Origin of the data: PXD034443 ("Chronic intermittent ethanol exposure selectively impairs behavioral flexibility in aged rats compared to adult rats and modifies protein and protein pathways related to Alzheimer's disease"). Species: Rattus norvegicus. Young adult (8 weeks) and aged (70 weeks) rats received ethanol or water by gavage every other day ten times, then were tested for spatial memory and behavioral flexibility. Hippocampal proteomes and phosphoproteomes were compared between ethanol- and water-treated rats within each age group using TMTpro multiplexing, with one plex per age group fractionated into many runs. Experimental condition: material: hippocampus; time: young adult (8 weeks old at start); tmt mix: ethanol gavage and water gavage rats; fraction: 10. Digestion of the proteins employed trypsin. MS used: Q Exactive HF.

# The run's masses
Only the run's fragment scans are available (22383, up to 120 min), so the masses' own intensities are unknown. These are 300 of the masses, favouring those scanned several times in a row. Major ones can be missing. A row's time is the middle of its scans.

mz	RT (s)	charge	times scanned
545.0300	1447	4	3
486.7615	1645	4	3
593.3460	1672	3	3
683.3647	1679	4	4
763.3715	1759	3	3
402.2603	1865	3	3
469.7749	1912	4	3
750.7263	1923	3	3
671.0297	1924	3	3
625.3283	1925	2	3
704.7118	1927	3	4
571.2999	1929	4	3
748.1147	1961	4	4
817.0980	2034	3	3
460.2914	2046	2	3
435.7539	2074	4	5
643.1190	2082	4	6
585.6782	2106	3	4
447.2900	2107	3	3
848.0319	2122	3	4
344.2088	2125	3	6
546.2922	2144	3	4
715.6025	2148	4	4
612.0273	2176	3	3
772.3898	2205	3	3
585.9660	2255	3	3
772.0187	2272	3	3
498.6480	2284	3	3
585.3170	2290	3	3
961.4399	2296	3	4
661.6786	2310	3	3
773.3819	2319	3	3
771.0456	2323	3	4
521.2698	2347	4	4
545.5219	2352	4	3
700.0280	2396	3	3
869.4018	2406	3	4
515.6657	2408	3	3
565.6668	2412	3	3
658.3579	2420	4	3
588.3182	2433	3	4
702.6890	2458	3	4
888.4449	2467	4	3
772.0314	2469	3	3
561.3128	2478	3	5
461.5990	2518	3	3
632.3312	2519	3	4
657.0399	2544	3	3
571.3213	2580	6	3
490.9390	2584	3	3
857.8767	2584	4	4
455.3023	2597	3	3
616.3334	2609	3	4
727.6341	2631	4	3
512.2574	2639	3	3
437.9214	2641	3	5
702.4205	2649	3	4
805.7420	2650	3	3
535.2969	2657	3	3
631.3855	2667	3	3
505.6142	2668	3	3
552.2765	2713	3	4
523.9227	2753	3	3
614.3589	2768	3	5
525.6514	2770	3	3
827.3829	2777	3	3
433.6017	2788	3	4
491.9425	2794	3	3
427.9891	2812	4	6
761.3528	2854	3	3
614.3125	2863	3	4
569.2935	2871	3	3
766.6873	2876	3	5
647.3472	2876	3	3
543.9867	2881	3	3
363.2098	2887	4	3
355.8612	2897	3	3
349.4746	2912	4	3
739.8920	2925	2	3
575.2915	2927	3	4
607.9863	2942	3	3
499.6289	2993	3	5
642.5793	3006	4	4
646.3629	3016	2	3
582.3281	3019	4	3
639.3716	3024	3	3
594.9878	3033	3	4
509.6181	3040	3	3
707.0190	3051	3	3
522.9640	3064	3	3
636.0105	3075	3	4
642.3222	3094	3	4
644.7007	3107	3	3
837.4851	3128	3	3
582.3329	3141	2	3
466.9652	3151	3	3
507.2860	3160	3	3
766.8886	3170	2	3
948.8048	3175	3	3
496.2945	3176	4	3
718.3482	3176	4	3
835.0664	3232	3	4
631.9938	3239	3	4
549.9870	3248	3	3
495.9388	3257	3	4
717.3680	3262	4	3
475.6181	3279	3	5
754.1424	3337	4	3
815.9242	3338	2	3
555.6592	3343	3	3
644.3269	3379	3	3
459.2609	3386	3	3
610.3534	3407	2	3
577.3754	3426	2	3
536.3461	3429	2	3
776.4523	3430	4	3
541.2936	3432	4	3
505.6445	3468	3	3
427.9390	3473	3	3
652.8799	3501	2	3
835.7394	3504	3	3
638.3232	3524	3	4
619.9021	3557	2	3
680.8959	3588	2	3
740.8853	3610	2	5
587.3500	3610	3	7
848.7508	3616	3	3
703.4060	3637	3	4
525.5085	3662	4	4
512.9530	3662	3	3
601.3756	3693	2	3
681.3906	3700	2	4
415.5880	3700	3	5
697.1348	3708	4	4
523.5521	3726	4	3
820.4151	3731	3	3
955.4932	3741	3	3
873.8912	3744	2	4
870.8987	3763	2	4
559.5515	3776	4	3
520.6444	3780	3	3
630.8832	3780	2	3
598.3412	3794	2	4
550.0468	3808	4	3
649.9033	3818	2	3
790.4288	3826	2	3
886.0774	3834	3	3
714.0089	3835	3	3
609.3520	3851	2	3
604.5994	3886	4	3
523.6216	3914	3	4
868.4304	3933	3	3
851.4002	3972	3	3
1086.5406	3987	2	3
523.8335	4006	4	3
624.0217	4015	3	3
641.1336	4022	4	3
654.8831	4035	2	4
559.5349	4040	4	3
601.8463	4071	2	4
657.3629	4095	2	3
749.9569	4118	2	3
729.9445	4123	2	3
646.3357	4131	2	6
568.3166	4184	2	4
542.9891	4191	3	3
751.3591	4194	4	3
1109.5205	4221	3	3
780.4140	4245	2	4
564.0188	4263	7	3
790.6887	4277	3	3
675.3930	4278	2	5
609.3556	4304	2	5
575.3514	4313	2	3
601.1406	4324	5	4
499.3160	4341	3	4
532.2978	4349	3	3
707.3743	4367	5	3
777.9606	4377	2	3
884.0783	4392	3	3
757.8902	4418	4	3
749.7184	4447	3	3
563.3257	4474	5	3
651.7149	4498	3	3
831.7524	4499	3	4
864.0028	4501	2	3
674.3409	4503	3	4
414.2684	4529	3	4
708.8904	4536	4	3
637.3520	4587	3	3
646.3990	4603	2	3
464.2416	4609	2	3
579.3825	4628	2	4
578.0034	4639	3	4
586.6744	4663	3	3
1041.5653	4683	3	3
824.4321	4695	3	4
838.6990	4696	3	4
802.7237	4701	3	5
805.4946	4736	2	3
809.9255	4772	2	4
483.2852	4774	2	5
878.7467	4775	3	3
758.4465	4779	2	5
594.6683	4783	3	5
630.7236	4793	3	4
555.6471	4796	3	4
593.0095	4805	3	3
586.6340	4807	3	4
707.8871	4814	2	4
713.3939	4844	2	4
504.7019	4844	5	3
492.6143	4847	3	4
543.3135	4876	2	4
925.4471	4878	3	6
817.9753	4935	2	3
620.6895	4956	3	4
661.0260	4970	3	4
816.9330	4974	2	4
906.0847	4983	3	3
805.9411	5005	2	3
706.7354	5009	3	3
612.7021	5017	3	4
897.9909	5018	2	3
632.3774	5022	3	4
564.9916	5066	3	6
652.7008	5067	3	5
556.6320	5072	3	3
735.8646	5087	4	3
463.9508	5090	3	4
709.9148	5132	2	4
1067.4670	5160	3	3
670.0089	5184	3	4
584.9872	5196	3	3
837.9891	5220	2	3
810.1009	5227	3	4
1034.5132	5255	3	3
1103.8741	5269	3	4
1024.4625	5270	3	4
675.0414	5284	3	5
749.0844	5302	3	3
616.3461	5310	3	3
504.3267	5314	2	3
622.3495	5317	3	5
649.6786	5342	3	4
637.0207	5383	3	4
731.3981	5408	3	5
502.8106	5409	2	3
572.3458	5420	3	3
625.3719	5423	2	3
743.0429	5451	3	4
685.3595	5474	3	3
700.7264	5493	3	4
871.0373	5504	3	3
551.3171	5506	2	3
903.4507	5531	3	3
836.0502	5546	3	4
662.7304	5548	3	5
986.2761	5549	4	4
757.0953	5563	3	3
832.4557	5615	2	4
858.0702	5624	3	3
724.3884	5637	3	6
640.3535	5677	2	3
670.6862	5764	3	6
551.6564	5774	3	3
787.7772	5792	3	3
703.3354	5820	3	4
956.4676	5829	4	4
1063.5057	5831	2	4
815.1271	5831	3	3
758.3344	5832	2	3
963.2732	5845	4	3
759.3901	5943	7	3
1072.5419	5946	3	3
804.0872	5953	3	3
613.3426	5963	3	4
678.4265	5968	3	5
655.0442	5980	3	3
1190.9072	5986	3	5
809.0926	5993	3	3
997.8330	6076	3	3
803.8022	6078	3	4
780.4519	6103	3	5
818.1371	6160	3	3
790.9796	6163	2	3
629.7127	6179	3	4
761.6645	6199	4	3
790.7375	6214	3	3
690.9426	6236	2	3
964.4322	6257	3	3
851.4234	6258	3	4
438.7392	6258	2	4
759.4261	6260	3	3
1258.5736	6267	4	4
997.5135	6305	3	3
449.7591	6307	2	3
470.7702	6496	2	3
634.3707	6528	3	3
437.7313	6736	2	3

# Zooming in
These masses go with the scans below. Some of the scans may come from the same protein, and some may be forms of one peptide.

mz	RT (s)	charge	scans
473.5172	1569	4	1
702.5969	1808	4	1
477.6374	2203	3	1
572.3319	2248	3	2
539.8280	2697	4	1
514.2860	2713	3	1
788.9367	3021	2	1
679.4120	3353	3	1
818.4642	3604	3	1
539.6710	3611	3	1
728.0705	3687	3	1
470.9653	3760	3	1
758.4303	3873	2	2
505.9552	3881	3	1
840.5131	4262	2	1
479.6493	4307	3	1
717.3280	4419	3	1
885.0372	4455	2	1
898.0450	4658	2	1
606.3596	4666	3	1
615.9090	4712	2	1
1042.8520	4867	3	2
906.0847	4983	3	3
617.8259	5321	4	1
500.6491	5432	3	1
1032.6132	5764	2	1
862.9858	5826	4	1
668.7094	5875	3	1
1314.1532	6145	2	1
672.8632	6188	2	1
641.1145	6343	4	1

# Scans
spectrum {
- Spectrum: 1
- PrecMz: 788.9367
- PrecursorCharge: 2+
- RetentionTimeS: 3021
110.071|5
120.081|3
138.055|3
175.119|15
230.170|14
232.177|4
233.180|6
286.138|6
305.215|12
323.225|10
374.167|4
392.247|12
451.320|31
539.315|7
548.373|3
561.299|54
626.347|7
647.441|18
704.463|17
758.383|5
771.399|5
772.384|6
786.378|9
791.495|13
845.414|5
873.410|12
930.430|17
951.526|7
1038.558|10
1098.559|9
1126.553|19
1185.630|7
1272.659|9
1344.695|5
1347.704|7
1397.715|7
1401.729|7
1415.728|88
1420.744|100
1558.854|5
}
Peak labels: {"120.081": "immonium F", "305.215": "tag ion", "392.247": "b1", "451.320": "y1", "539.315": "b2", "626.347": "b3", "647.441": "y3", "704.463": "y4", "758.383": "a4", "786.378": "b4", "791.495": "y5", "845.414": "a5", "873.410": "b5", "930.430": "b6", "951.526": "y6", "1038.558": "y7", "1098.559": "a8", "1126.553": "b8", "1185.630": "y8"}
Assignment: (tmtpro)-SFSC(cam)SGPVK(tmtpro) (prob. 99%)
Protein: Uncharacterized protein RGD1307907_predicted (Tmem87b, A6HQ39)

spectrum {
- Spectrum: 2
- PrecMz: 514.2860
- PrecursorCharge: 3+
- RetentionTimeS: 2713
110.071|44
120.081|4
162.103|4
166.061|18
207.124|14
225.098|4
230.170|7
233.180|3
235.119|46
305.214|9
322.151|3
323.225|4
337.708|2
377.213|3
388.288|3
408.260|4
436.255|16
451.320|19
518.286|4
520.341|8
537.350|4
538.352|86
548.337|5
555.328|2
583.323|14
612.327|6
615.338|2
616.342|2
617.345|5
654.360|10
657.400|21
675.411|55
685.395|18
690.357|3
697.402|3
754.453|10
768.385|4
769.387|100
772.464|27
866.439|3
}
Peak labels: {"110.071": "immonium H", "120.081": "immonium F", "207.124": "internal-PH-CO", "225.098": "internal-HS", "235.119": "internal-PH", "305.214": "tag ion", "322.151": "internal-PHS", "408.260": "a1", "436.255": "b1", "451.320": "y1", "520.341": "y2-H2O", "538.352": "y2", "555.328": "a2", "583.323": "b2", "654.360": "b3", "657.400": "y3-H2O", "675.411": "y3", "754.453": "y4-H2O", "769.387": "b4", "772.464": "y4", "866.439": "b5"}
Assignment: (tmtpro)-MFADPHSK(tmtpro) (prob. 99%)
Protein: Cytoplasmic linker associated protein 1 (Clasp1, F1LNQ9)

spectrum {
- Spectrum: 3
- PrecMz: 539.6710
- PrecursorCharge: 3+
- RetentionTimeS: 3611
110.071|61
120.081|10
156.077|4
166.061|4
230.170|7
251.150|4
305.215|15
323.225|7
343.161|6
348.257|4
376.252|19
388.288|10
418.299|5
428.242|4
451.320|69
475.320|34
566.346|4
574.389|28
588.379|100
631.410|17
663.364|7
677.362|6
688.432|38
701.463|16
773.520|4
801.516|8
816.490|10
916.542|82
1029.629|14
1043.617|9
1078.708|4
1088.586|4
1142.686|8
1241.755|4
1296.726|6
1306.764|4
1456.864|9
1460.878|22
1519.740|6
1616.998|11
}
Peak labels: {"110.071": "immonium H", "251.150": "internal-IH", "305.215": "tag ion", "343.161": "internal-GGLD", "348.257": "a1", "376.252": "b1", "451.320": "y1", "475.320": "b2", "574.389": "b3", "588.379": "y2", "631.410": "b4", "688.432": "b5", "701.463": "y3", "773.520": "a6", "801.516": "b6", "816.490": "y4", "916.542": "b7", "1029.629": "b8", "1043.617": "y7", "1142.686": "y8", "1241.755": "y9", "1616.998": "p"}
Assignment: (tmtpro)-AVVGGLDIHK(tmtpro) (prob. 99%)
Protein: Calcineurin subunit B type 1 (Ppp3r1, P63100)

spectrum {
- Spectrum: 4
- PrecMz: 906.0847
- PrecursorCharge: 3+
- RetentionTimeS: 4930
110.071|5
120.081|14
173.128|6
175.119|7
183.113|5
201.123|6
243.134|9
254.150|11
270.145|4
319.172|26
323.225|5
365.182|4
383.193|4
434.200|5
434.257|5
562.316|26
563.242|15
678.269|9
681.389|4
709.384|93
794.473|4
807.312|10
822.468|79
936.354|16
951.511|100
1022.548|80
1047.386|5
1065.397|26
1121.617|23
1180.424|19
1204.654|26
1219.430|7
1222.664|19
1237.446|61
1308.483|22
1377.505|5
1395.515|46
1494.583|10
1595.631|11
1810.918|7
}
Peak labels: {"120.081": "immonium F", "173.128": "internal-VT-CO", "175.119": "y1", "183.113": "internal-VT-H2O", "201.123": "internal-VT", "243.134": "internal-LE", "319.172": "y3", "434.200": "y4", "434.257": "b1", "562.316": "b2", "563.242": "y5", "678.269": "y6", "681.389": "a3", "709.384": "b3", "794.473": "a4", "807.312": "y7", "822.468": "b4", "936.354": "y8", "951.511": "b5", "1022.548": "b6", "1047.386": "y9-H2O", "1065.397": "y9", "1121.617": "b7", "1180.424": "y10", "1204.654": "b8-H2O", "1219.430": "y11-H2O", "1222.664": "b8", "1237.446": "y11", "1308.483": "y12", "1377.505": "y13-H2O", "1395.515": "y13", "1494.583": "y14", "1595.631": "y15"}
Assignment: (tmtpro)-EQFLEAVTVSAGDEEEDEDGSR (prob. 99%)
Protein: Sodium/calcium exchanger 2 (Slc8a2, P48768)

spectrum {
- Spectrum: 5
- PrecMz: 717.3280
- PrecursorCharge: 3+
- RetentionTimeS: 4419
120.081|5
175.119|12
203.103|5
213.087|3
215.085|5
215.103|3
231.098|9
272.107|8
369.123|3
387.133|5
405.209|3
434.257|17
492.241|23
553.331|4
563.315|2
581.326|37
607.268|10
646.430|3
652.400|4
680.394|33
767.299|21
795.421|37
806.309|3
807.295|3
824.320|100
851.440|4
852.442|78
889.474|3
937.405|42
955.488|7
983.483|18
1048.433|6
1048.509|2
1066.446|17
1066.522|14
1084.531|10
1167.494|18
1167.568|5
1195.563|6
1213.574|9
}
Peak labels: {"120.081": "immonium F", "175.119": "y1", "203.103": "internal-TE-CO", "213.087": "internal-TE-H2O", "215.103": "internal-VD", "231.098": "internal-TE", "405.209": "y3", "434.257": "b1", "492.241": "y4", "553.331": "a2", "563.315": "b2-H2O", "581.326": "b2", "607.268": "y5", "652.400": "a3", "680.394": "b3", "767.299": "y6", "795.421": "b4", "806.309": "y7-H2O", "807.295": "y7-NH3", "824.320": "y7", "852.442": "b5", "937.405": "y8", "955.488": "a6", "983.483": "b6", "1048.433": "y9-H2O", "1066.446": "y9", "1066.522": "b7-H2O", "1084.531": "b7", "1167.494": "y10", "1195.563": "b8-H2O", "1213.574": "b8"}
Assignment: (tmtpro)-EFVDGMTELGC(cam)DSTER (prob. 99%)
Protein: DCN1-like protein (Dcun1d2, A0A0U1RRP2)

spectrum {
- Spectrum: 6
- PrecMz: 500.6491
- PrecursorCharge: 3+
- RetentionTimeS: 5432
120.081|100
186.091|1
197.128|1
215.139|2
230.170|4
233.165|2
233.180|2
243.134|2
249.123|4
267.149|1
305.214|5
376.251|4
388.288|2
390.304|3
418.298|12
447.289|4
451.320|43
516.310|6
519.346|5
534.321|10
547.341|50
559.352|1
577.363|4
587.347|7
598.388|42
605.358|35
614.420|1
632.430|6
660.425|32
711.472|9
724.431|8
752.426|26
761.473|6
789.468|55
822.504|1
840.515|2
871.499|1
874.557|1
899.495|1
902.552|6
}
Peak labels: {"120.081": "immonium F", "215.139": "internal-EI-CO", "243.134": "internal-EI", "305.214": "tag ion", "390.304": "a1", "418.298": "b1", "451.320": "y1", "519.346": "a2", "547.341": "b2", "598.388": "y2", "632.430": "a3", "660.425": "b3", "711.472": "y3", "761.473": "a4", "789.468": "b4", "822.504": "y4-H2O", "840.515": "y4", "874.557": "a5", "902.552": "b5"}
Assignment: (tmtpro)-LEIELFK(tmtpro) (prob. 99%)
Protein: Vascular cell adhesion protein 1 (Vcam1, P29534)

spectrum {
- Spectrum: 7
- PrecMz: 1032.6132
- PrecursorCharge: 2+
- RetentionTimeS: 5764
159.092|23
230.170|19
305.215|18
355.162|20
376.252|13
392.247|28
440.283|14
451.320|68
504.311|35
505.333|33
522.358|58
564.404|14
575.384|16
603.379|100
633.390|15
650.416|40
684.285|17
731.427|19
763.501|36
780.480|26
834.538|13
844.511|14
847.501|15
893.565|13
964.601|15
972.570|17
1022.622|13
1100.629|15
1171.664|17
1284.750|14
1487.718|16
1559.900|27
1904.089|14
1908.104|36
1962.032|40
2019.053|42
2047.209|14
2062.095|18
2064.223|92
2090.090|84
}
Peak labels: {"305.215": "tag ion", "392.247": "b1", "451.320": "y1", "505.333": "b2", "564.404": "y2", "731.427": "b4", "780.480": "y4", "844.511": "b5", "893.565": "y5", "964.601": "y6", "972.570": "b6", "1100.629": "b7", "1171.664": "b8", "1284.750": "b9", "1559.900": "y11", "2064.223": "p"}
Assignment: (tmtpro)-SLPELQQALSELK(tmtpro) (prob. 99%)
Protein: NAD(+) hydrolase SARM1 (Sarm1, D3ZUM2)

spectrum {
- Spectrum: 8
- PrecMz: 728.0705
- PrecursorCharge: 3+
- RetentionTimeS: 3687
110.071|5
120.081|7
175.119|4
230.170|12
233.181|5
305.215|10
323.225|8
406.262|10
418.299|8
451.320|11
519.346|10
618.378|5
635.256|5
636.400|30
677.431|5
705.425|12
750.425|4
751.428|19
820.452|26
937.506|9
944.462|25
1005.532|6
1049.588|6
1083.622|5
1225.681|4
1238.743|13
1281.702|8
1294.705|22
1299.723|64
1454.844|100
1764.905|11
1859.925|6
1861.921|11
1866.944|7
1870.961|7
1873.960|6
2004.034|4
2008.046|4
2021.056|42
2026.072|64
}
Peak labels: {"175.119": "y1", "305.215": "tag ion", "418.299": "b1", "618.378": "b3", "635.256": "y5", "944.462": "y8", "1238.743": "b6", "1764.905": "y13"}
Assignment: (tmtpro)-IAEMGK(tmtpro)PVLGENC(cam)R (prob. 90%)
Protein: Sodium/calcium exchanger 2 (Slc8a2, P48768)

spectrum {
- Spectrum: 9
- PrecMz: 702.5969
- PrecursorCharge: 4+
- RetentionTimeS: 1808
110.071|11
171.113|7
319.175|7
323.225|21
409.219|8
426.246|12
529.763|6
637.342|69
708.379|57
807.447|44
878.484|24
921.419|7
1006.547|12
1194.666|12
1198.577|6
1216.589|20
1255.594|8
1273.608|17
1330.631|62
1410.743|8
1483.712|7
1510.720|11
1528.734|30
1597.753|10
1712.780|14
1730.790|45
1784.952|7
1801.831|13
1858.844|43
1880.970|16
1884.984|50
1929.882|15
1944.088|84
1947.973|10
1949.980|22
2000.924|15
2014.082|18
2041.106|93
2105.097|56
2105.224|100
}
Peak labels: {"110.071": "immonium H", "171.113": "internal-AV", "319.175": "y6^2+", "409.219": "y4-NH3", "426.246": "y4", "529.763": "b8^2+", "637.342": "y6", "708.379": "y7", "807.447": "y8", "878.484": "y9", "921.419": "b18-NH3^2+", "1006.547": "y11", "1198.577": "b10-H2O", "1216.589": "b10", "1255.594": "b11-H2O", "1273.608": "b11", "1330.631": "b12", "1510.720": "b14-H2O", "1528.734": "b14", "1597.753": "b15-H2O", "1712.780": "b16-H2O", "1730.790": "b16", "1801.831": "b17", "1858.844": "b18", "1929.882": "b19", "2000.924": "b20"}
Assignment: (tmtpro)-HGEASSANSAGGPTSDAGAAVAPNPGPR (prob. 90%)
Protein: Transmembrane and coiled-coil domain family 2 (Tmcc2, D3ZE26)

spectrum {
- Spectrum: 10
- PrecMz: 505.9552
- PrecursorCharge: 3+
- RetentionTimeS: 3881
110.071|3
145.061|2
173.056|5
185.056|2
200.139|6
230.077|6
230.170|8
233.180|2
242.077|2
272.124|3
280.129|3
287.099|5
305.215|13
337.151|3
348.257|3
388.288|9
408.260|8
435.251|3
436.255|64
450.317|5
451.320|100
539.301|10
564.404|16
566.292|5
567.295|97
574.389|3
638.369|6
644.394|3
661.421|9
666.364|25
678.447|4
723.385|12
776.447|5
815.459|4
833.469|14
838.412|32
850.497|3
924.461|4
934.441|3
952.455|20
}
Peak labels: {"145.061": "internal-GN(deam)-CO", "173.056": "internal-GN(deam)", "230.077": "internal-N(deam)N", "272.124": "internal-VGN(deam)", "287.099": "internal-GN(deam)N", "305.215": "tag ion", "408.260": "a1", "436.255": "b1", "451.320": "y1", "539.301": "a2", "564.404": "y2", "567.295": "b2", "638.369": "a3", "661.421": "y3-NH3", "666.364": "b3", "678.447": "y3", "723.385": "b4", "776.447": "y4-NH3", "833.469": "y5-NH3", "838.412": "b5", "850.497": "y5", "924.461": "a6", "934.441": "b6-H2O", "952.455": "b6"}
Assignment: (tmtpro)-MMVGN(deam)NLK(tmtpro) (prob. 99%)
Protein: Calcineurin subunit B type 1 (Ppp3r1, P63100) (or a close relative)

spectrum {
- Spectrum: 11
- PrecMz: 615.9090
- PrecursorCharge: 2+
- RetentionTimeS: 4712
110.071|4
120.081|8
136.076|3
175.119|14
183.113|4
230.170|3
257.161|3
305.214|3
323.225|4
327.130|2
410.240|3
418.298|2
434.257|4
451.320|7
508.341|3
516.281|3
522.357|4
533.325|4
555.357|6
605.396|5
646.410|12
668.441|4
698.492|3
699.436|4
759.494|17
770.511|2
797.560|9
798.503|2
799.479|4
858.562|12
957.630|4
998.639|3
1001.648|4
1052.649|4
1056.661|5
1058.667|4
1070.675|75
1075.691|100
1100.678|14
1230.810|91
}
Peak labels: {"175.119": "y1", "257.161": "y2-NH3", "305.214": "tag ion", "434.257": "b1", "533.325": "b2", "646.410": "b3", "698.492": "y6", "759.494": "b4", "797.560": "y7", "858.562": "b5", "957.630": "b6", "1230.810": "p"}
Assignment: (tmtpro)-EVLIVVVR (prob. 99%)
Protein: Protein kinase C beta type (Prkcb, P68403)

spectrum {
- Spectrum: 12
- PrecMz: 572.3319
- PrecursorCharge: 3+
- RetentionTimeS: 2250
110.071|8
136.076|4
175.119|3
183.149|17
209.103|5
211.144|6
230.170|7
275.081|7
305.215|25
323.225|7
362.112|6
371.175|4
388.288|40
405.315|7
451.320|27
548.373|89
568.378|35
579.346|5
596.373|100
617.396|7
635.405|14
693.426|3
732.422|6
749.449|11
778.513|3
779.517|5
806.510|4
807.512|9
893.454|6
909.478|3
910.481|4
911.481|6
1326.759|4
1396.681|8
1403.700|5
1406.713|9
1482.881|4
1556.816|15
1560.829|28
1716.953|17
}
Peak labels: {"136.076": "immonium Y", "183.149": "internal-PI-CO", "211.144": "internal-PI", "275.081": "internal-C(cam)N", "305.215": "tag ion", "362.112": "internal-C(cam)NS", "371.175": "internal-PIC(cam)", "405.315": "a1", "451.320": "y1", "548.373": "y2", "568.378": "a2", "579.346": "b2-NH3", "596.373": "b2", "617.396": "y3-H2O", "635.405": "y3", "693.426": "b3", "732.422": "y4-NH3", "749.449": "y4", "778.513": "a4", "806.510": "b4", "909.478": "y5"}
Assignment: K(tmtpro)YPIC(cam)NSPK(tmtpro) (prob. 65%); or (tmtpro)-KYPIC(cam)NSPK(tmtpro) (prob. 30%)
Too few site-determining ions to place the modification firmly.
Protein: Receptor-type tyrosine-protein phosphatase zeta (Ptprz1, Q62656)

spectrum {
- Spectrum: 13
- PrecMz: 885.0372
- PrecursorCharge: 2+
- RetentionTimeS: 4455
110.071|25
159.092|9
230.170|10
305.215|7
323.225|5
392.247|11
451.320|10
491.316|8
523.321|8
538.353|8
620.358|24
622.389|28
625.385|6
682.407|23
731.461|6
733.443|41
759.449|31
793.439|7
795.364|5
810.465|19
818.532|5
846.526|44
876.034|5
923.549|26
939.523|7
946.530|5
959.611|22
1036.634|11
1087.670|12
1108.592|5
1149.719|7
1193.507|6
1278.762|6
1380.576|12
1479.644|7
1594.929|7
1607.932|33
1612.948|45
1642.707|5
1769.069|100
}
Peak labels: {"305.215": "tag ion", "392.247": "b1", "451.320": "y1", "491.316": "b2", "538.353": "y2", "620.358": "b3", "625.385": "y3", "682.407": "y4", "733.443": "b4", "793.439": "y5-NH3", "810.465": "y5", "818.532": "a5", "846.526": "b5", "876.034": "p-H2O^2+", "923.549": "y6", "959.611": "b6", "1036.634": "y7", "1087.670": "b7", "1149.719": "y8", "1278.762": "y9", "1769.069": "p"}
Assignment: (tmtpro)-SVELIIQGSSK(tmtpro) (prob. 99%)
Protein: Vascular cell adhesion protein 1 (Vcam1, P29534)
Likely co-fragmented peptide: (tmtpro)-AFVHWYVGEGM(ox)EEGEFSEAR (3+, m/z 884.08): b2 523.321, b3 622.389, b4 759.449, y7 795.364, b6 1108.592

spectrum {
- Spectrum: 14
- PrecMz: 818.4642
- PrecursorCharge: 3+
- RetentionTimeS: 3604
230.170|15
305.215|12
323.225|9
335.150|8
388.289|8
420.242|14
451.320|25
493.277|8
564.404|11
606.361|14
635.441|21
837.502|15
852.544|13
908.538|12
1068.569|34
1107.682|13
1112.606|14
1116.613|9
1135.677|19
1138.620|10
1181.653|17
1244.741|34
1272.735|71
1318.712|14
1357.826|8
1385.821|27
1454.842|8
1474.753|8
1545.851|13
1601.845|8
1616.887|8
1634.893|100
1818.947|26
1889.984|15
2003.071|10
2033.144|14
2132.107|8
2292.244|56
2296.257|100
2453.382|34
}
Peak labels: {"305.215": "tag ion", "420.242": "b1", "451.320": "y1", "564.404": "y2", "635.441": "y3", "837.502": "y5", "852.544": "b2", "908.538": "y6", "1068.569": "y7", "1107.682": "a4", "1135.677": "b4", "1181.653": "y8", "1244.741": "a5", "1272.735": "b5", "1318.712": "y9", "1357.826": "a6", "1385.821": "b6", "1545.851": "b7", "1601.845": "y11", "1616.887": "b8", "1818.947": "b10", "1889.984": "b11", "2003.071": "b12", "2453.382": "p"}
Assignment: (tmtpro)-DK(tmtpro)PWHIC(cam)ASDALK(tmtpro) (prob. 99%)
Protein: ADP-ribosylation factor-like protein 6 (Arl6, A0ABK0LT77)

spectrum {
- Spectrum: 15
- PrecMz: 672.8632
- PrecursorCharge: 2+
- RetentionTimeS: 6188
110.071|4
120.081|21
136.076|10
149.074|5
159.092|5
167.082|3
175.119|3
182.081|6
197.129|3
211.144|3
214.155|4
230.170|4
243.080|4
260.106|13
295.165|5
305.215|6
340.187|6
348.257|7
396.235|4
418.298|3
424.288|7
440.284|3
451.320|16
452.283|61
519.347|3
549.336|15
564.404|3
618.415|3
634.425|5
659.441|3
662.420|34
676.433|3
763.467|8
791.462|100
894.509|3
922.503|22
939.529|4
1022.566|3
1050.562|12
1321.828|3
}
Peak labels: {"120.081": "immonium F", "136.076": "immonium Y", "182.081": "y1", "211.144": "internal-PL", "260.106": "internal-MQ", "295.165": "y2", "305.215": "tag ion", "340.187": "internal-PLE", "424.288": "a1", "452.283": "b1", "549.336": "b2", "634.425": "a3", "662.420": "b3", "763.467": "a4", "791.462": "b4", "894.509": "a5", "922.503": "b5", "1022.566": "a6", "1050.562": "b6"}
Assignment: (tmtpro)-FPLEMQIY (prob. 99%)
Protein: Receptor-type tyrosine-protein phosphatase zeta (Ptprz1, Q62656)

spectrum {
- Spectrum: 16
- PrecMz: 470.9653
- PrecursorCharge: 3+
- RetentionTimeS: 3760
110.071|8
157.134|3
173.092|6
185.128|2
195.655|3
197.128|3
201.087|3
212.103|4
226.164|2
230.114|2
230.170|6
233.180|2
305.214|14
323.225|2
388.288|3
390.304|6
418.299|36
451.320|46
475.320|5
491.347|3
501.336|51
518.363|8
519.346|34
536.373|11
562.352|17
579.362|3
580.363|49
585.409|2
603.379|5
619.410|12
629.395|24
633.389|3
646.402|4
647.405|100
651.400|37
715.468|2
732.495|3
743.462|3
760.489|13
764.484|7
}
Peak labels: {"157.134": "internal-LA-CO", "173.092": "internal-AE-CO", "185.128": "internal-LA", "201.087": "internal-AE", "212.103": "internal-TQ-H2O", "226.164": "y1^2+", "230.114": "internal-TQ", "305.214": "tag ion", "390.304": "a1", "418.299": "b1", "451.320": "y1", "491.347": "a2", "501.336": "b2-H2O", "519.346": "b2", "562.352": "y2-H2O", "580.363": "y2", "619.410": "a3", "629.395": "b3-H2O", "633.389": "y3-H2O", "647.405": "b3", "651.400": "y3", "732.495": "a4", "743.462": "b4-NH3", "760.489": "b4", "764.484": "y4"}
Assignment: (tmtpro)-LTQLAEK(tmtpro) (prob. 90%); or (tmtpro)-ITQLAEK(tmtpro) (prob. 5%)
The sequence fits with Ile and with Leu.
Protein: Receptor-type tyrosine-protein phosphatase zeta (Ptprz1, Q62656) (or a close relative)

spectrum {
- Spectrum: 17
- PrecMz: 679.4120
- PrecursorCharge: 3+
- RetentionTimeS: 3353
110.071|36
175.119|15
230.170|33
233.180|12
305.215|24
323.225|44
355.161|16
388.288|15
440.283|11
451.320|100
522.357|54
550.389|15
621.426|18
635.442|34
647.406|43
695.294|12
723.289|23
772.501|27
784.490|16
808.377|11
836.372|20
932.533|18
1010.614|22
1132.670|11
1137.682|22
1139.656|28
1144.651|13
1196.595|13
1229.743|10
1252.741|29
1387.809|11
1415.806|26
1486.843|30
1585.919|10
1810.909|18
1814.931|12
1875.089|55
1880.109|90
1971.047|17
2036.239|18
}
Peak labels: {"305.215": "tag ion", "451.320": "y1", "550.389": "y2", "621.426": "y3", "784.490": "y4", "1010.614": "b4", "1139.656": "b5", "1252.741": "b6", "1387.809": "a7", "1415.806": "b7", "1486.843": "b8", "1585.919": "b9"}
Assignment: (tmtpro)-K(tmtpro)GTDELYAVK(tmtpro) (prob. 99%)
Protein: Protein kinase C beta type (Prkcb, P68403)

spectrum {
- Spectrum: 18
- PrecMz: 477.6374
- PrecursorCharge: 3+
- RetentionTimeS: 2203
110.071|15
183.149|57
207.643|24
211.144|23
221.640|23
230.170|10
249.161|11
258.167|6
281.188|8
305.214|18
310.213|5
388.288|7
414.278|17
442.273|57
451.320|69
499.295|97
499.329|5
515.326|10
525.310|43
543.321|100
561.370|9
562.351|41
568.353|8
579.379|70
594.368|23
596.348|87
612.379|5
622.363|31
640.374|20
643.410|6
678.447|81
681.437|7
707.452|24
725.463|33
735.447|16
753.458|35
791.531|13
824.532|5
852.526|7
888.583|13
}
Peak labels: {"110.071": "immonium H", "183.149": "internal-PI-CO", "211.144": "internal-PI", "221.640": "b1^2+", "305.214": "tag ion", "310.213": "internal-PIV", "414.278": "a1", "442.273": "b1", "451.320": "y1", "515.326": "a2", "525.310": "b2-H2O", "543.321": "b2", "561.370": "y2-H2O", "562.351": "y2-NH3", "579.379": "y2", "612.379": "a3", "622.363": "b3-H2O", "640.374": "b3", "678.447": "y3", "725.463": "a4", "735.447": "b4-H2O", "753.458": "b4", "791.531": "y4", "824.532": "a5", "852.526": "b5", "888.583": "y5"}
Assignment: (tmtpro)-HTPIVQK(tmtpro) (prob. 99%)
Protein: Cytochrome c oxidase subunit 3 (Mt-co3, P05505)

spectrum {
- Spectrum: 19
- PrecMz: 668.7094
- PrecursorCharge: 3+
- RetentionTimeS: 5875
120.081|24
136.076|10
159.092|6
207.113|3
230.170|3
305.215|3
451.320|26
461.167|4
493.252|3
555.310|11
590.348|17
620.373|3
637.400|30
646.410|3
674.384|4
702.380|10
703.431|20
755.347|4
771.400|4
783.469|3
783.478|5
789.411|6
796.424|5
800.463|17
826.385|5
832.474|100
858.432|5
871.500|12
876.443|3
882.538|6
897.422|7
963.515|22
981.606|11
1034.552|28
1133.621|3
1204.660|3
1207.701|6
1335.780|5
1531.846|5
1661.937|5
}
Peak labels: {"136.076": "immonium Y", "159.092": "immonium W", "305.215": "tag ion", "451.320": "y1", "590.348": "b3", "620.373": "y2-NH3", "637.400": "y2", "703.431": "b4", "800.463": "y3", "832.474": "b5", "871.500": "y4", "963.515": "b6", "1034.552": "b7", "1133.621": "b8", "1204.660": "b9"}
Assignment: (tmtpro)-GLDLEMAVAYWK(tmtpro) (prob. 99%)
Protein: DCN1-like protein (Dcun1d2, A0A0U1RRP2)

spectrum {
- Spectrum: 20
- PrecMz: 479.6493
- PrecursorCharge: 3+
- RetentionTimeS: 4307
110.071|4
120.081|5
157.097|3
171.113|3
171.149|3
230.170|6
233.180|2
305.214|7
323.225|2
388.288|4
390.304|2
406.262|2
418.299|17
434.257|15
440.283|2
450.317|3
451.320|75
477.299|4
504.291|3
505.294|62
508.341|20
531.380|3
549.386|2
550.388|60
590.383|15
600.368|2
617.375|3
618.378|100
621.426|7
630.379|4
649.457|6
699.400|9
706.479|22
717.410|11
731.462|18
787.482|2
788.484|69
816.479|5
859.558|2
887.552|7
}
Peak labels: {"157.097": "internal-GV", "171.113": "internal-IG", "305.214": "tag ion", "406.262": "a1", "434.257": "b1", "451.320": "y1", "477.299": "a2", "505.294": "b2", "550.388": "y2", "590.383": "a3", "600.368": "b3-H2O", "618.378": "b3", "649.457": "y3", "706.479": "y4", "731.462": "b4", "788.484": "b5", "859.558": "a6", "887.552": "b6"}
Assignment: (tmtpro)-EAIIGVVK(tmtpro) (prob. 99%)
Protein: Myocardin related transcription factor B (Mrtfb, A0A8I6GJE3)

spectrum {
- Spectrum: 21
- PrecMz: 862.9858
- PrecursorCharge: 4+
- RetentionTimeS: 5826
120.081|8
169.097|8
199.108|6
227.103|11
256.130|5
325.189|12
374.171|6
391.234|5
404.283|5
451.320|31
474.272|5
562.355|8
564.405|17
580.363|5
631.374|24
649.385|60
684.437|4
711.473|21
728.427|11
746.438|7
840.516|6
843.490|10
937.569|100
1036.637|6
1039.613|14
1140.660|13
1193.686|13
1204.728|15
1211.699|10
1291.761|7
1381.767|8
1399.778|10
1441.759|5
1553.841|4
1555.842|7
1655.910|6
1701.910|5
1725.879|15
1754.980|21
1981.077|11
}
Peak labels: {"120.081": "immonium F", "169.097": "internal-PA", "199.108": "internal-TP", "227.103": "internal-PE", "256.130": "internal-ASP", "325.189": "internal-PVQ", "374.171": "internal-PEF", "391.234": "internal-PPPV", "404.283": "b1", "451.320": "y1", "562.355": "b3", "564.405": "y2", "631.374": "b4-H2O", "649.385": "b4", "711.473": "y3", "728.427": "b5-H2O", "746.438": "b5", "840.516": "y4", "843.490": "b6", "937.569": "y5", "1036.637": "y6", "1039.613": "b8", "1140.660": "b9", "1193.686": "b10-H2O", "1204.728": "y8", "1211.699": "b10", "1291.761": "y9", "1381.767": "b12-H2O", "1399.778": "b12"}
Assignment: (tmtpro)-VSASPPPVTASTPVQFTSVSPAVPEFLK(tmtpro) (prob. 99%)
Protein: Myocardin related transcription factor B (Mrtfb, A0A8I6GJE3)

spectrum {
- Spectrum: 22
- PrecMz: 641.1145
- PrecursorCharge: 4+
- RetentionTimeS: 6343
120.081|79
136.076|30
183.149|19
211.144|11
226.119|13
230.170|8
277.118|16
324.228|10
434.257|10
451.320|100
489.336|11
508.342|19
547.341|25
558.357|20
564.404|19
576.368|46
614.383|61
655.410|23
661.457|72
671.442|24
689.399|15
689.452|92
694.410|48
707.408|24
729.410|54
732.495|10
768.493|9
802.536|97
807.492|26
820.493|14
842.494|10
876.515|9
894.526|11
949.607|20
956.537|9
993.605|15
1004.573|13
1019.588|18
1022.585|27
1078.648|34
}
Peak labels: {"120.081": "immonium F", "136.076": "immonium Y", "277.118": "internal-FE", "451.320": "y1", "489.336": "b2", "558.357": "b3-H2O", "576.368": "b3", "614.383": "y2", "671.442": "b4-H2O", "689.452": "b4", "729.410": "y3", "802.536": "b5", "842.494": "y4", "949.607": "b6", "956.537": "y5", "1078.648": "b7"}
Assignment: (tmtpro)-ALSILFEIGVEENLDYK(tmtpro) (prob. 99%)
Protein: Receptor-type tyrosine-protein phosphatase zeta (Ptprz1, Q62656)
Likely co-fragmented peptide: (tmtpro)-EIFLSQPILLELEAPLK(tmtpro) (4+, m/z 641.14): b2 547.341, y2 564.404, y3 661.457, b3 694.410, y4 732.495, b4 807.492, b5 894.526, b6 1022.585

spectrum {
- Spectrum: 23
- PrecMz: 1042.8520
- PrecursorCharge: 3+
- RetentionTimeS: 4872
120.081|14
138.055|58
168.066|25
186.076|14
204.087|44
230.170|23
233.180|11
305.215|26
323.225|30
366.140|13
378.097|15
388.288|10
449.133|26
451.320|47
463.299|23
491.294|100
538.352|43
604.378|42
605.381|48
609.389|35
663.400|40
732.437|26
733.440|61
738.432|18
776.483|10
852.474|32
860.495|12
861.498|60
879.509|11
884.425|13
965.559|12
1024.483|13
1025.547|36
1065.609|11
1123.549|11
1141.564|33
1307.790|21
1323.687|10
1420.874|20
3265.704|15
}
Peak labels: none made
Assignment: not identified

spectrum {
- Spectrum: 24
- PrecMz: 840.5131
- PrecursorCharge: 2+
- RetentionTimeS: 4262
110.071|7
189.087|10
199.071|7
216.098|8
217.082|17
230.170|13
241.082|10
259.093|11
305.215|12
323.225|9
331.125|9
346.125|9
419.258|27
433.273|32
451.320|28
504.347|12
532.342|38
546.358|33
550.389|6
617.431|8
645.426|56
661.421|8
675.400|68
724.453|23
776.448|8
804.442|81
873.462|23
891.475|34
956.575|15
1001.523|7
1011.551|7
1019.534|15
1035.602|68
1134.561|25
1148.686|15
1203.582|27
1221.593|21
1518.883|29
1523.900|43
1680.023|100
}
Peak labels: {"305.215": "tag ion", "419.258": "b1", "451.320": "y1", "504.347": "a2", "532.342": "b2", "550.389": "y2", "617.431": "a3", "645.426": "b3", "724.453": "y4", "956.575": "b6", "1035.602": "y7", "1148.686": "y8", "1680.023": "p"}
Assignment: (tmtpro)-NILPVDSSVK(tmtpro) (prob. 99%)
Protein: Myocardin related transcription factor B (Mrtfb, A0A8I6GJE3)

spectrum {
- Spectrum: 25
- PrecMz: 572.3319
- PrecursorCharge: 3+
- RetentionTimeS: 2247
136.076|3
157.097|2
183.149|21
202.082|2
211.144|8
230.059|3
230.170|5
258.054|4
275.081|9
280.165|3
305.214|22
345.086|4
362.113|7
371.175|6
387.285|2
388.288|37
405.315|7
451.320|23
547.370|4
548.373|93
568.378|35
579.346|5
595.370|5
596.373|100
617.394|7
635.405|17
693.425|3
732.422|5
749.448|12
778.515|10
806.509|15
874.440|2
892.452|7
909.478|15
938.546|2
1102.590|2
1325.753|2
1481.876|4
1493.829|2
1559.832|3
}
Peak labels: {"136.076": "immonium Y", "183.149": "internal-PI-CO", "202.082": "internal-NS", "211.144": "internal-PI", "275.081": "internal-C(cam)N", "305.214": "tag ion", "362.113": "internal-C(cam)NS", "371.175": "internal-PIC(cam)", "405.315": "a1", "451.320": "y1", "548.373": "y2", "568.378": "a2", "579.346": "b2-NH3", "596.373": "b2", "617.394": "y3-H2O", "635.405": "y3", "693.425": "b3", "732.422": "y4-NH3", "749.448": "y4", "778.515": "a4", "806.509": "b4", "892.452": "y5-NH3", "909.478": "y5", "1102.590": "y7-NH3"}
Assignment: (tmtpro)-KYPIC(cam)NSPK(tmtpro) (prob. 50%); or K(tmtpro)YPIC(cam)NSPK(tmtpro) (prob. 45%)
Too few site-determining ions to place the modification firmly.
Protein: Receptor-type tyrosine-protein phosphatase zeta (Ptprz1, Q62656)

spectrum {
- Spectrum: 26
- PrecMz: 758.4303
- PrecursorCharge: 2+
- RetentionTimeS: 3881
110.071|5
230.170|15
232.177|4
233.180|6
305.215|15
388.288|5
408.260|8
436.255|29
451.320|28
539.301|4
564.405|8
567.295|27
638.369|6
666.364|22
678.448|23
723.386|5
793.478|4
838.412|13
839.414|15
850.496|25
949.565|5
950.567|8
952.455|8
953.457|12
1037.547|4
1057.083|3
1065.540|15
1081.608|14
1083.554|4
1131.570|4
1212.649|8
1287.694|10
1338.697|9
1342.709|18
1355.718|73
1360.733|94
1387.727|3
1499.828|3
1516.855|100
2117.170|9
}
Same neutral mass as scan 10, in a different charge state and at about the same time. Recurring here: scan 10's b3, b4, b5, b6, y1, y2, y3 and y5.
Peak labels: {"305.215": "tag ion", "408.260": "a1", "436.255": "b1", "451.320": "y1", "539.301": "a2", "564.405": "y2", "567.295": "b2", "638.369": "a3", "666.364": "b3", "678.448": "y3", "723.386": "b4", "793.478": "y4", "838.412": "b5", "850.496": "y5", "949.565": "y6", "952.455": "b6", "1037.547": "a7", "1065.540": "b7"}
Assignment: (tmtpro)-MMVGN(deam)NLK(tmtpro) (prob. 99%)
Protein: Calcineurin subunit B type 1 (Ppp3r1, P63100) (or a close relative)

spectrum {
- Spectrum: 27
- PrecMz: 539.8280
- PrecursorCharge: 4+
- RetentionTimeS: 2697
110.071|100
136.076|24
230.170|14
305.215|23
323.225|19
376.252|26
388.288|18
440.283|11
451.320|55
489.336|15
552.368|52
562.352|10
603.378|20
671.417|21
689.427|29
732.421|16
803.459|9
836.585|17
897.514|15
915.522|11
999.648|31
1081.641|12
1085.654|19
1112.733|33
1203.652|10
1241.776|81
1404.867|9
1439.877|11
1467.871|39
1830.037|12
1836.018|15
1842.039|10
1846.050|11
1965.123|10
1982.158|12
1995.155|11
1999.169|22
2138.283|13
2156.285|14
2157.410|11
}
Peak labels: {"110.071": "immonium H", "136.076": "immonium Y", "305.215": "tag ion", "451.320": "y1", "552.368": "y2", "671.417": "y3-H2O", "689.427": "y3", "836.585": "b2", "897.514": "y5-H2O", "915.522": "y5", "999.648": "b3", "1112.733": "b4", "1241.776": "b5", "1439.877": "a7", "1467.871": "b7", "2156.285": "p"}
Assignment: (tmtpro)-K(tmtpro)VYLEPEHTK(tmtpro) (prob. 99%)
Protein: MOB kinase activator 2 (Mob2, A0ABK0LBN8)

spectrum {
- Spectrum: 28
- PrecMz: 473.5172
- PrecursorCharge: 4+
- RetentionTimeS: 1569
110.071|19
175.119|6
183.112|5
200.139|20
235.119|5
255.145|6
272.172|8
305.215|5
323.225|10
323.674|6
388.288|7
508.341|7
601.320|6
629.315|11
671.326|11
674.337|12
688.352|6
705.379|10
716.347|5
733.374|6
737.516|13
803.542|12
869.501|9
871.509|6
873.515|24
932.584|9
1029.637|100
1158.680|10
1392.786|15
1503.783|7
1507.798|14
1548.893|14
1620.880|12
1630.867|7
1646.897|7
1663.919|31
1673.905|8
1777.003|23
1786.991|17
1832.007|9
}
Peak labels: {"110.071": "immonium H", "175.119": "y1", "200.139": "a2", "235.119": "internal-PH", "255.145": "y2-NH3", "272.172": "y2", "305.215": "tag ion", "705.379": "a6", "716.347": "b6-NH3", "733.374": "b6", "803.542": "y4", "932.584": "y5", "1029.637": "y6", "1158.680": "y7", "1392.786": "y9", "1503.783": "b10-NH3", "1548.893": "y10", "1646.897": "y11-NH3", "1663.919": "y11", "1777.003": "y12"}
Assignment: NLDRPHEPEK(tmtpro)VPR (prob. 99%)
Protein: Actin-binding protein WASF1 (Wasf1, Q5BJU7)

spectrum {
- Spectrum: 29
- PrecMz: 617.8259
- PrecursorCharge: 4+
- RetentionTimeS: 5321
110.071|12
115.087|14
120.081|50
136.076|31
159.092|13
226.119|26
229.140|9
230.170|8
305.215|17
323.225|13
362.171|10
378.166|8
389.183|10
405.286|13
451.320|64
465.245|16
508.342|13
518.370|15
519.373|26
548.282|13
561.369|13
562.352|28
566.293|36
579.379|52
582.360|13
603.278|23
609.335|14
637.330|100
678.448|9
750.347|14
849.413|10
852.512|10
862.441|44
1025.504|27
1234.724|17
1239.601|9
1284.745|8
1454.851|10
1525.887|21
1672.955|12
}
Peak labels: {"120.081": "immonium F", "136.076": "immonium Y", "226.119": "internal-PQ", "305.215": "tag ion", "362.171": "internal-VDF", "378.166": "internal-YVD", "389.183": "internal-PQY", "451.320": "y1", "465.245": "b1", "548.282": "b2-H2O", "561.369": "y2-H2O", "562.352": "y2-NH3", "566.293": "b2", "579.379": "y2", "603.278": "internal-PQYVD", "609.335": "a3", "637.330": "b3", "678.448": "y3", "750.347": "internal-PQYVDF", "852.512": "y5", "862.441": "b5", "1025.504": "b6", "1239.601": "b8"}
Assignment: (tmtpro)-C(cam)TAPQYVDFVMSSVQK(tmtpro) (prob. 99%)
Protein: MOB kinase activator 2 (Mob2, A0ABK0LBN8)

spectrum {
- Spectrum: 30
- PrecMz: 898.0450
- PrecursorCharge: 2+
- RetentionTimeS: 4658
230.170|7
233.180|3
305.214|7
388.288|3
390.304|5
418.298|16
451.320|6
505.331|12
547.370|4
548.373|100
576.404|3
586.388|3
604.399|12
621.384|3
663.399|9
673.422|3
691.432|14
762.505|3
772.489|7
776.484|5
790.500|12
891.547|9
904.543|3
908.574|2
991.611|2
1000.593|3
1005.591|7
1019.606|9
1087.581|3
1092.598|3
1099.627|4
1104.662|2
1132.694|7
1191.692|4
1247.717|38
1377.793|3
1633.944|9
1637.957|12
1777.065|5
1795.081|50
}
Peak labels: {"305.214": "tag ion", "390.304": "a1", "418.298": "b1", "451.320": "y1", "505.331": "b2", "548.373": "y2", "576.404": "a3", "586.388": "b3-H2O", "604.399": "b3", "663.399": "y3", "673.422": "b4-H2O", "691.432": "b4", "762.505": "a5", "772.489": "b5-H2O", "776.484": "y4", "790.500": "b5", "891.547": "b6", "904.543": "y5", "991.611": "a7", "1005.591": "y6", "1019.606": "b7", "1104.662": "y7", "1132.694": "b8", "1191.692": "y8", "1247.717": "b9", "1377.793": "y10", "1795.081": "p"}
Assignment: (tmtpro)-LSVSVTQLDPK(tmtpro) (prob. 99%)
Protein: Actin-binding protein WASF1 (Wasf1, Q5BJU7)

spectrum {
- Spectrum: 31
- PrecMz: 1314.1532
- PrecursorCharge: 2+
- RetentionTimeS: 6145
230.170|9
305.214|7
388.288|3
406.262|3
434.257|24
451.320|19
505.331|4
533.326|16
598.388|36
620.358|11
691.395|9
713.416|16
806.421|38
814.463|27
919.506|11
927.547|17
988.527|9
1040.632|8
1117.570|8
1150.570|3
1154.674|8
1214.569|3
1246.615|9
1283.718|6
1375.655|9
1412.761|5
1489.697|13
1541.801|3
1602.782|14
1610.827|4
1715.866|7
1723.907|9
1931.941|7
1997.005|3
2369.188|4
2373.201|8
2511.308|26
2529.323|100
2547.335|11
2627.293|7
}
Peak labels: {"305.214": "tag ion", "406.262": "a1", "434.257": "b1", "451.320": "y1", "505.331": "a2", "533.326": "b2", "598.388": "y2", "620.358": "b3", "691.395": "b4", "713.416": "y3", "806.421": "b5", "814.463": "y4", "919.506": "b6", "927.547": "y5", "988.527": "b7-H3PO4", "1040.632": "y6", "1117.570": "b8-H3PO4", "1154.674": "y7", "1246.615": "b9-H3PO4", "1283.718": "y8", "1375.655": "b10-H3PO4", "1412.761": "y9", "1489.697": "b11-H3PO4", "1541.801": "y10", "1602.782": "b12-H3PO4", "1610.827": "y11-H3PO4", "1715.866": "b13-H3PO4", "1723.907": "y12-H3PO4", "1931.941": "b15-H3PO4", "1997.005": "y15-H3PO4", "2627.293": "p"}
Assignment: (tmtpro)-EVSADLS(ph)EEENLLTDFK(tmtpro) (prob. 99%)
Protein: Receptor-type tyrosine-protein phosphatase zeta (Ptprz1, Q62656)

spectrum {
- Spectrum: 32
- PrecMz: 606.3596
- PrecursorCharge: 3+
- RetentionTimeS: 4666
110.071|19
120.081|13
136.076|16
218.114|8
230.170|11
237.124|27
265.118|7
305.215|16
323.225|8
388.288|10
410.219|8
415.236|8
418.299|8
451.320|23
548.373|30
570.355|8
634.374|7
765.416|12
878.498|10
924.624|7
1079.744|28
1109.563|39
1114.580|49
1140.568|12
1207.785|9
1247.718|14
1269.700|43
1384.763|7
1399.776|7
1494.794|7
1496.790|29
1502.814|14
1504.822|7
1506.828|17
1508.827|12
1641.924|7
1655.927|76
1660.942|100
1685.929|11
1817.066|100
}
Peak labels: none made
Assignment: not identified

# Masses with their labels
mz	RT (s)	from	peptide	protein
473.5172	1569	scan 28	NLDRPHEPEK(tmtpro)VPR	Wasf1
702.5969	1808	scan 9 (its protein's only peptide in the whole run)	(tmtpro)-HGEASSANSAGGPTSDAGAAVAPNPGPR	Tmcc2 (rests on one peptide)
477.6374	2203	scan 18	(tmtpro)-HTPIVQK(tmtpro)	Mt-co3
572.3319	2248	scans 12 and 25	K(tmtpro)YPIC(cam)NSPK(tmtpro) (site uncertain)	Ptprz1
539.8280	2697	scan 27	(tmtpro)-K(tmtpro)VYLEPEHTK(tmtpro)	Mob2
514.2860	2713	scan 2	(tmtpro)-MFADPHSK(tmtpro)	Clasp1
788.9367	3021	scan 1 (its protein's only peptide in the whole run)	(tmtpro)-SFSC(cam)SGPVK(tmtpro)	Tmem87b (rests on one peptide)
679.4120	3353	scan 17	(tmtpro)-K(tmtpro)GTDELYAVK(tmtpro)	Prkcb
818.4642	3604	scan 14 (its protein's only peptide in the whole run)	(tmtpro)-DK(tmtpro)PWHIC(cam)ASDALK(tmtpro)	Arl6 (rests on one peptide)
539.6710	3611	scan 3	(tmtpro)-AVVGGLDIHK(tmtpro)	Ppp3r1
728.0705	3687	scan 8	(tmtpro)-IAEMGK(tmtpro)PVLGENC(cam)R	Slc8a2
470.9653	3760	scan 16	(tmtpro)-LTQLAEK(tmtpro)	Ptprz1 (or a close relative)
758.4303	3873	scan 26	(tmtpro)-MMVGN(deam)NLK(tmtpro)	Ppp3r1 (or a close relative)
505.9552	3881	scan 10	(tmtpro)-MMVGN(deam)NLK(tmtpro)	Ppp3r1 (or a close relative)
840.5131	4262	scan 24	(tmtpro)-NILPVDSSVK(tmtpro)	Mrtfb
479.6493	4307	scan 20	(tmtpro)-EAIIGVVK(tmtpro)	Mrtfb
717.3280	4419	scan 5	(tmtpro)-EFVDGMTELGC(cam)DSTER	Dcun1d2
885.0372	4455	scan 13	(tmtpro)-SVELIIQGSSK(tmtpro)	Vcam1
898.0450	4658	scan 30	(tmtpro)-LSVSVTQLDPK(tmtpro)	Wasf1
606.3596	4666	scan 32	unknown	-
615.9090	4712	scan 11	(tmtpro)-EVLIVVVR	Prkcb
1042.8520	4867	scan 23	unknown	-
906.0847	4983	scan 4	(tmtpro)-EQFLEAVTVSAGDEEEDEDGSR	Slc8a2
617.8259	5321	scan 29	(tmtpro)-C(cam)TAPQYVDFVMSSVQK(tmtpro)	Mob2
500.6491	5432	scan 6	(tmtpro)-LEIELFK(tmtpro)	Vcam1
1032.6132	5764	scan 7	(tmtpro)-SLPELQQALSELK(tmtpro)	Sarm1
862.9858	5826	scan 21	(tmtpro)-VSASPPPVTASTPVQFTSVSPAVPEFLK(tmtpro)	Mrtfb
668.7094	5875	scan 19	(tmtpro)-GLDLEMAVAYWK(tmtpro)	Dcun1d2
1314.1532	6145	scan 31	(tmtpro)-EVSADLS(ph)EEENLLTDFK(tmtpro)	Ptprz1
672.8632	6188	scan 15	(tmtpro)-FPLEMQIY	Ptprz1
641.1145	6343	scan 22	(tmtpro)-ALSILFEIGVEENLDYK(tmtpro)	Ptprz1

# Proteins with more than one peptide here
- Scans 3, 10 and 26: 2 peptides of Calcineurin subunit B type 1 (Ppp3r1, P63100). These scans cover residues 118-125 and 155-164 of its 170 residues. 1 of the peptides could also come from a close relative.
- Scans 4 and 8: 2 peptides of Sodium/calcium exchanger 2 (Slc8a2, P48768). These scans cover residues 645-658 and 693-714 of its 921 residues.
- Scans 5 and 19: 2 peptides of DCN1-like protein (Dcun1d2, A0A0U1RRP2). These scans cover residues 121-136 and 172-183 of its 259 residues.
- Scans 6 and 13: 2 peptides of Vascular cell adhesion protein 1 (Vcam1, P29534). These scans cover residues 148-154 and 591-601 of its 739 residues.
- Scans 11 and 17: 2 peptides of Protein kinase C beta type (Prkcb, P68403). These scans cover residues 171-178 and 362-371 of its 671 residues.
- Scans 12, 15, 16, 22, 25 and 31: 5 peptides of Receptor-type tyrosine-protein phosphatase zeta (Ptprz1, Q62656). These scans cover residues 52-60, 149-156, 178-194, 570-586 and 1770-1776 of its 2316 residues. 1 of the peptides could also come from a close relative.
- Scans 20, 21 and 24: 3 peptides of Myocardin related transcription factor B (Mrtfb, A0A8I6GJE3). These scans cover residues 192-209 and 251-278 of its 1124 residues.
- Scans 27 and 29: 2 peptides of MOB kinase activator 2 (Mob2, A0ABK0LBN8). These scans cover residues 70-79 and 152-167 of its 282 residues.
- Scans 28 and 30: 2 peptides of Actin-binding protein WASF1 (Wasf1, Q5BJU7). These scans cover residues 76-86 and 183-195 of its 559 residues.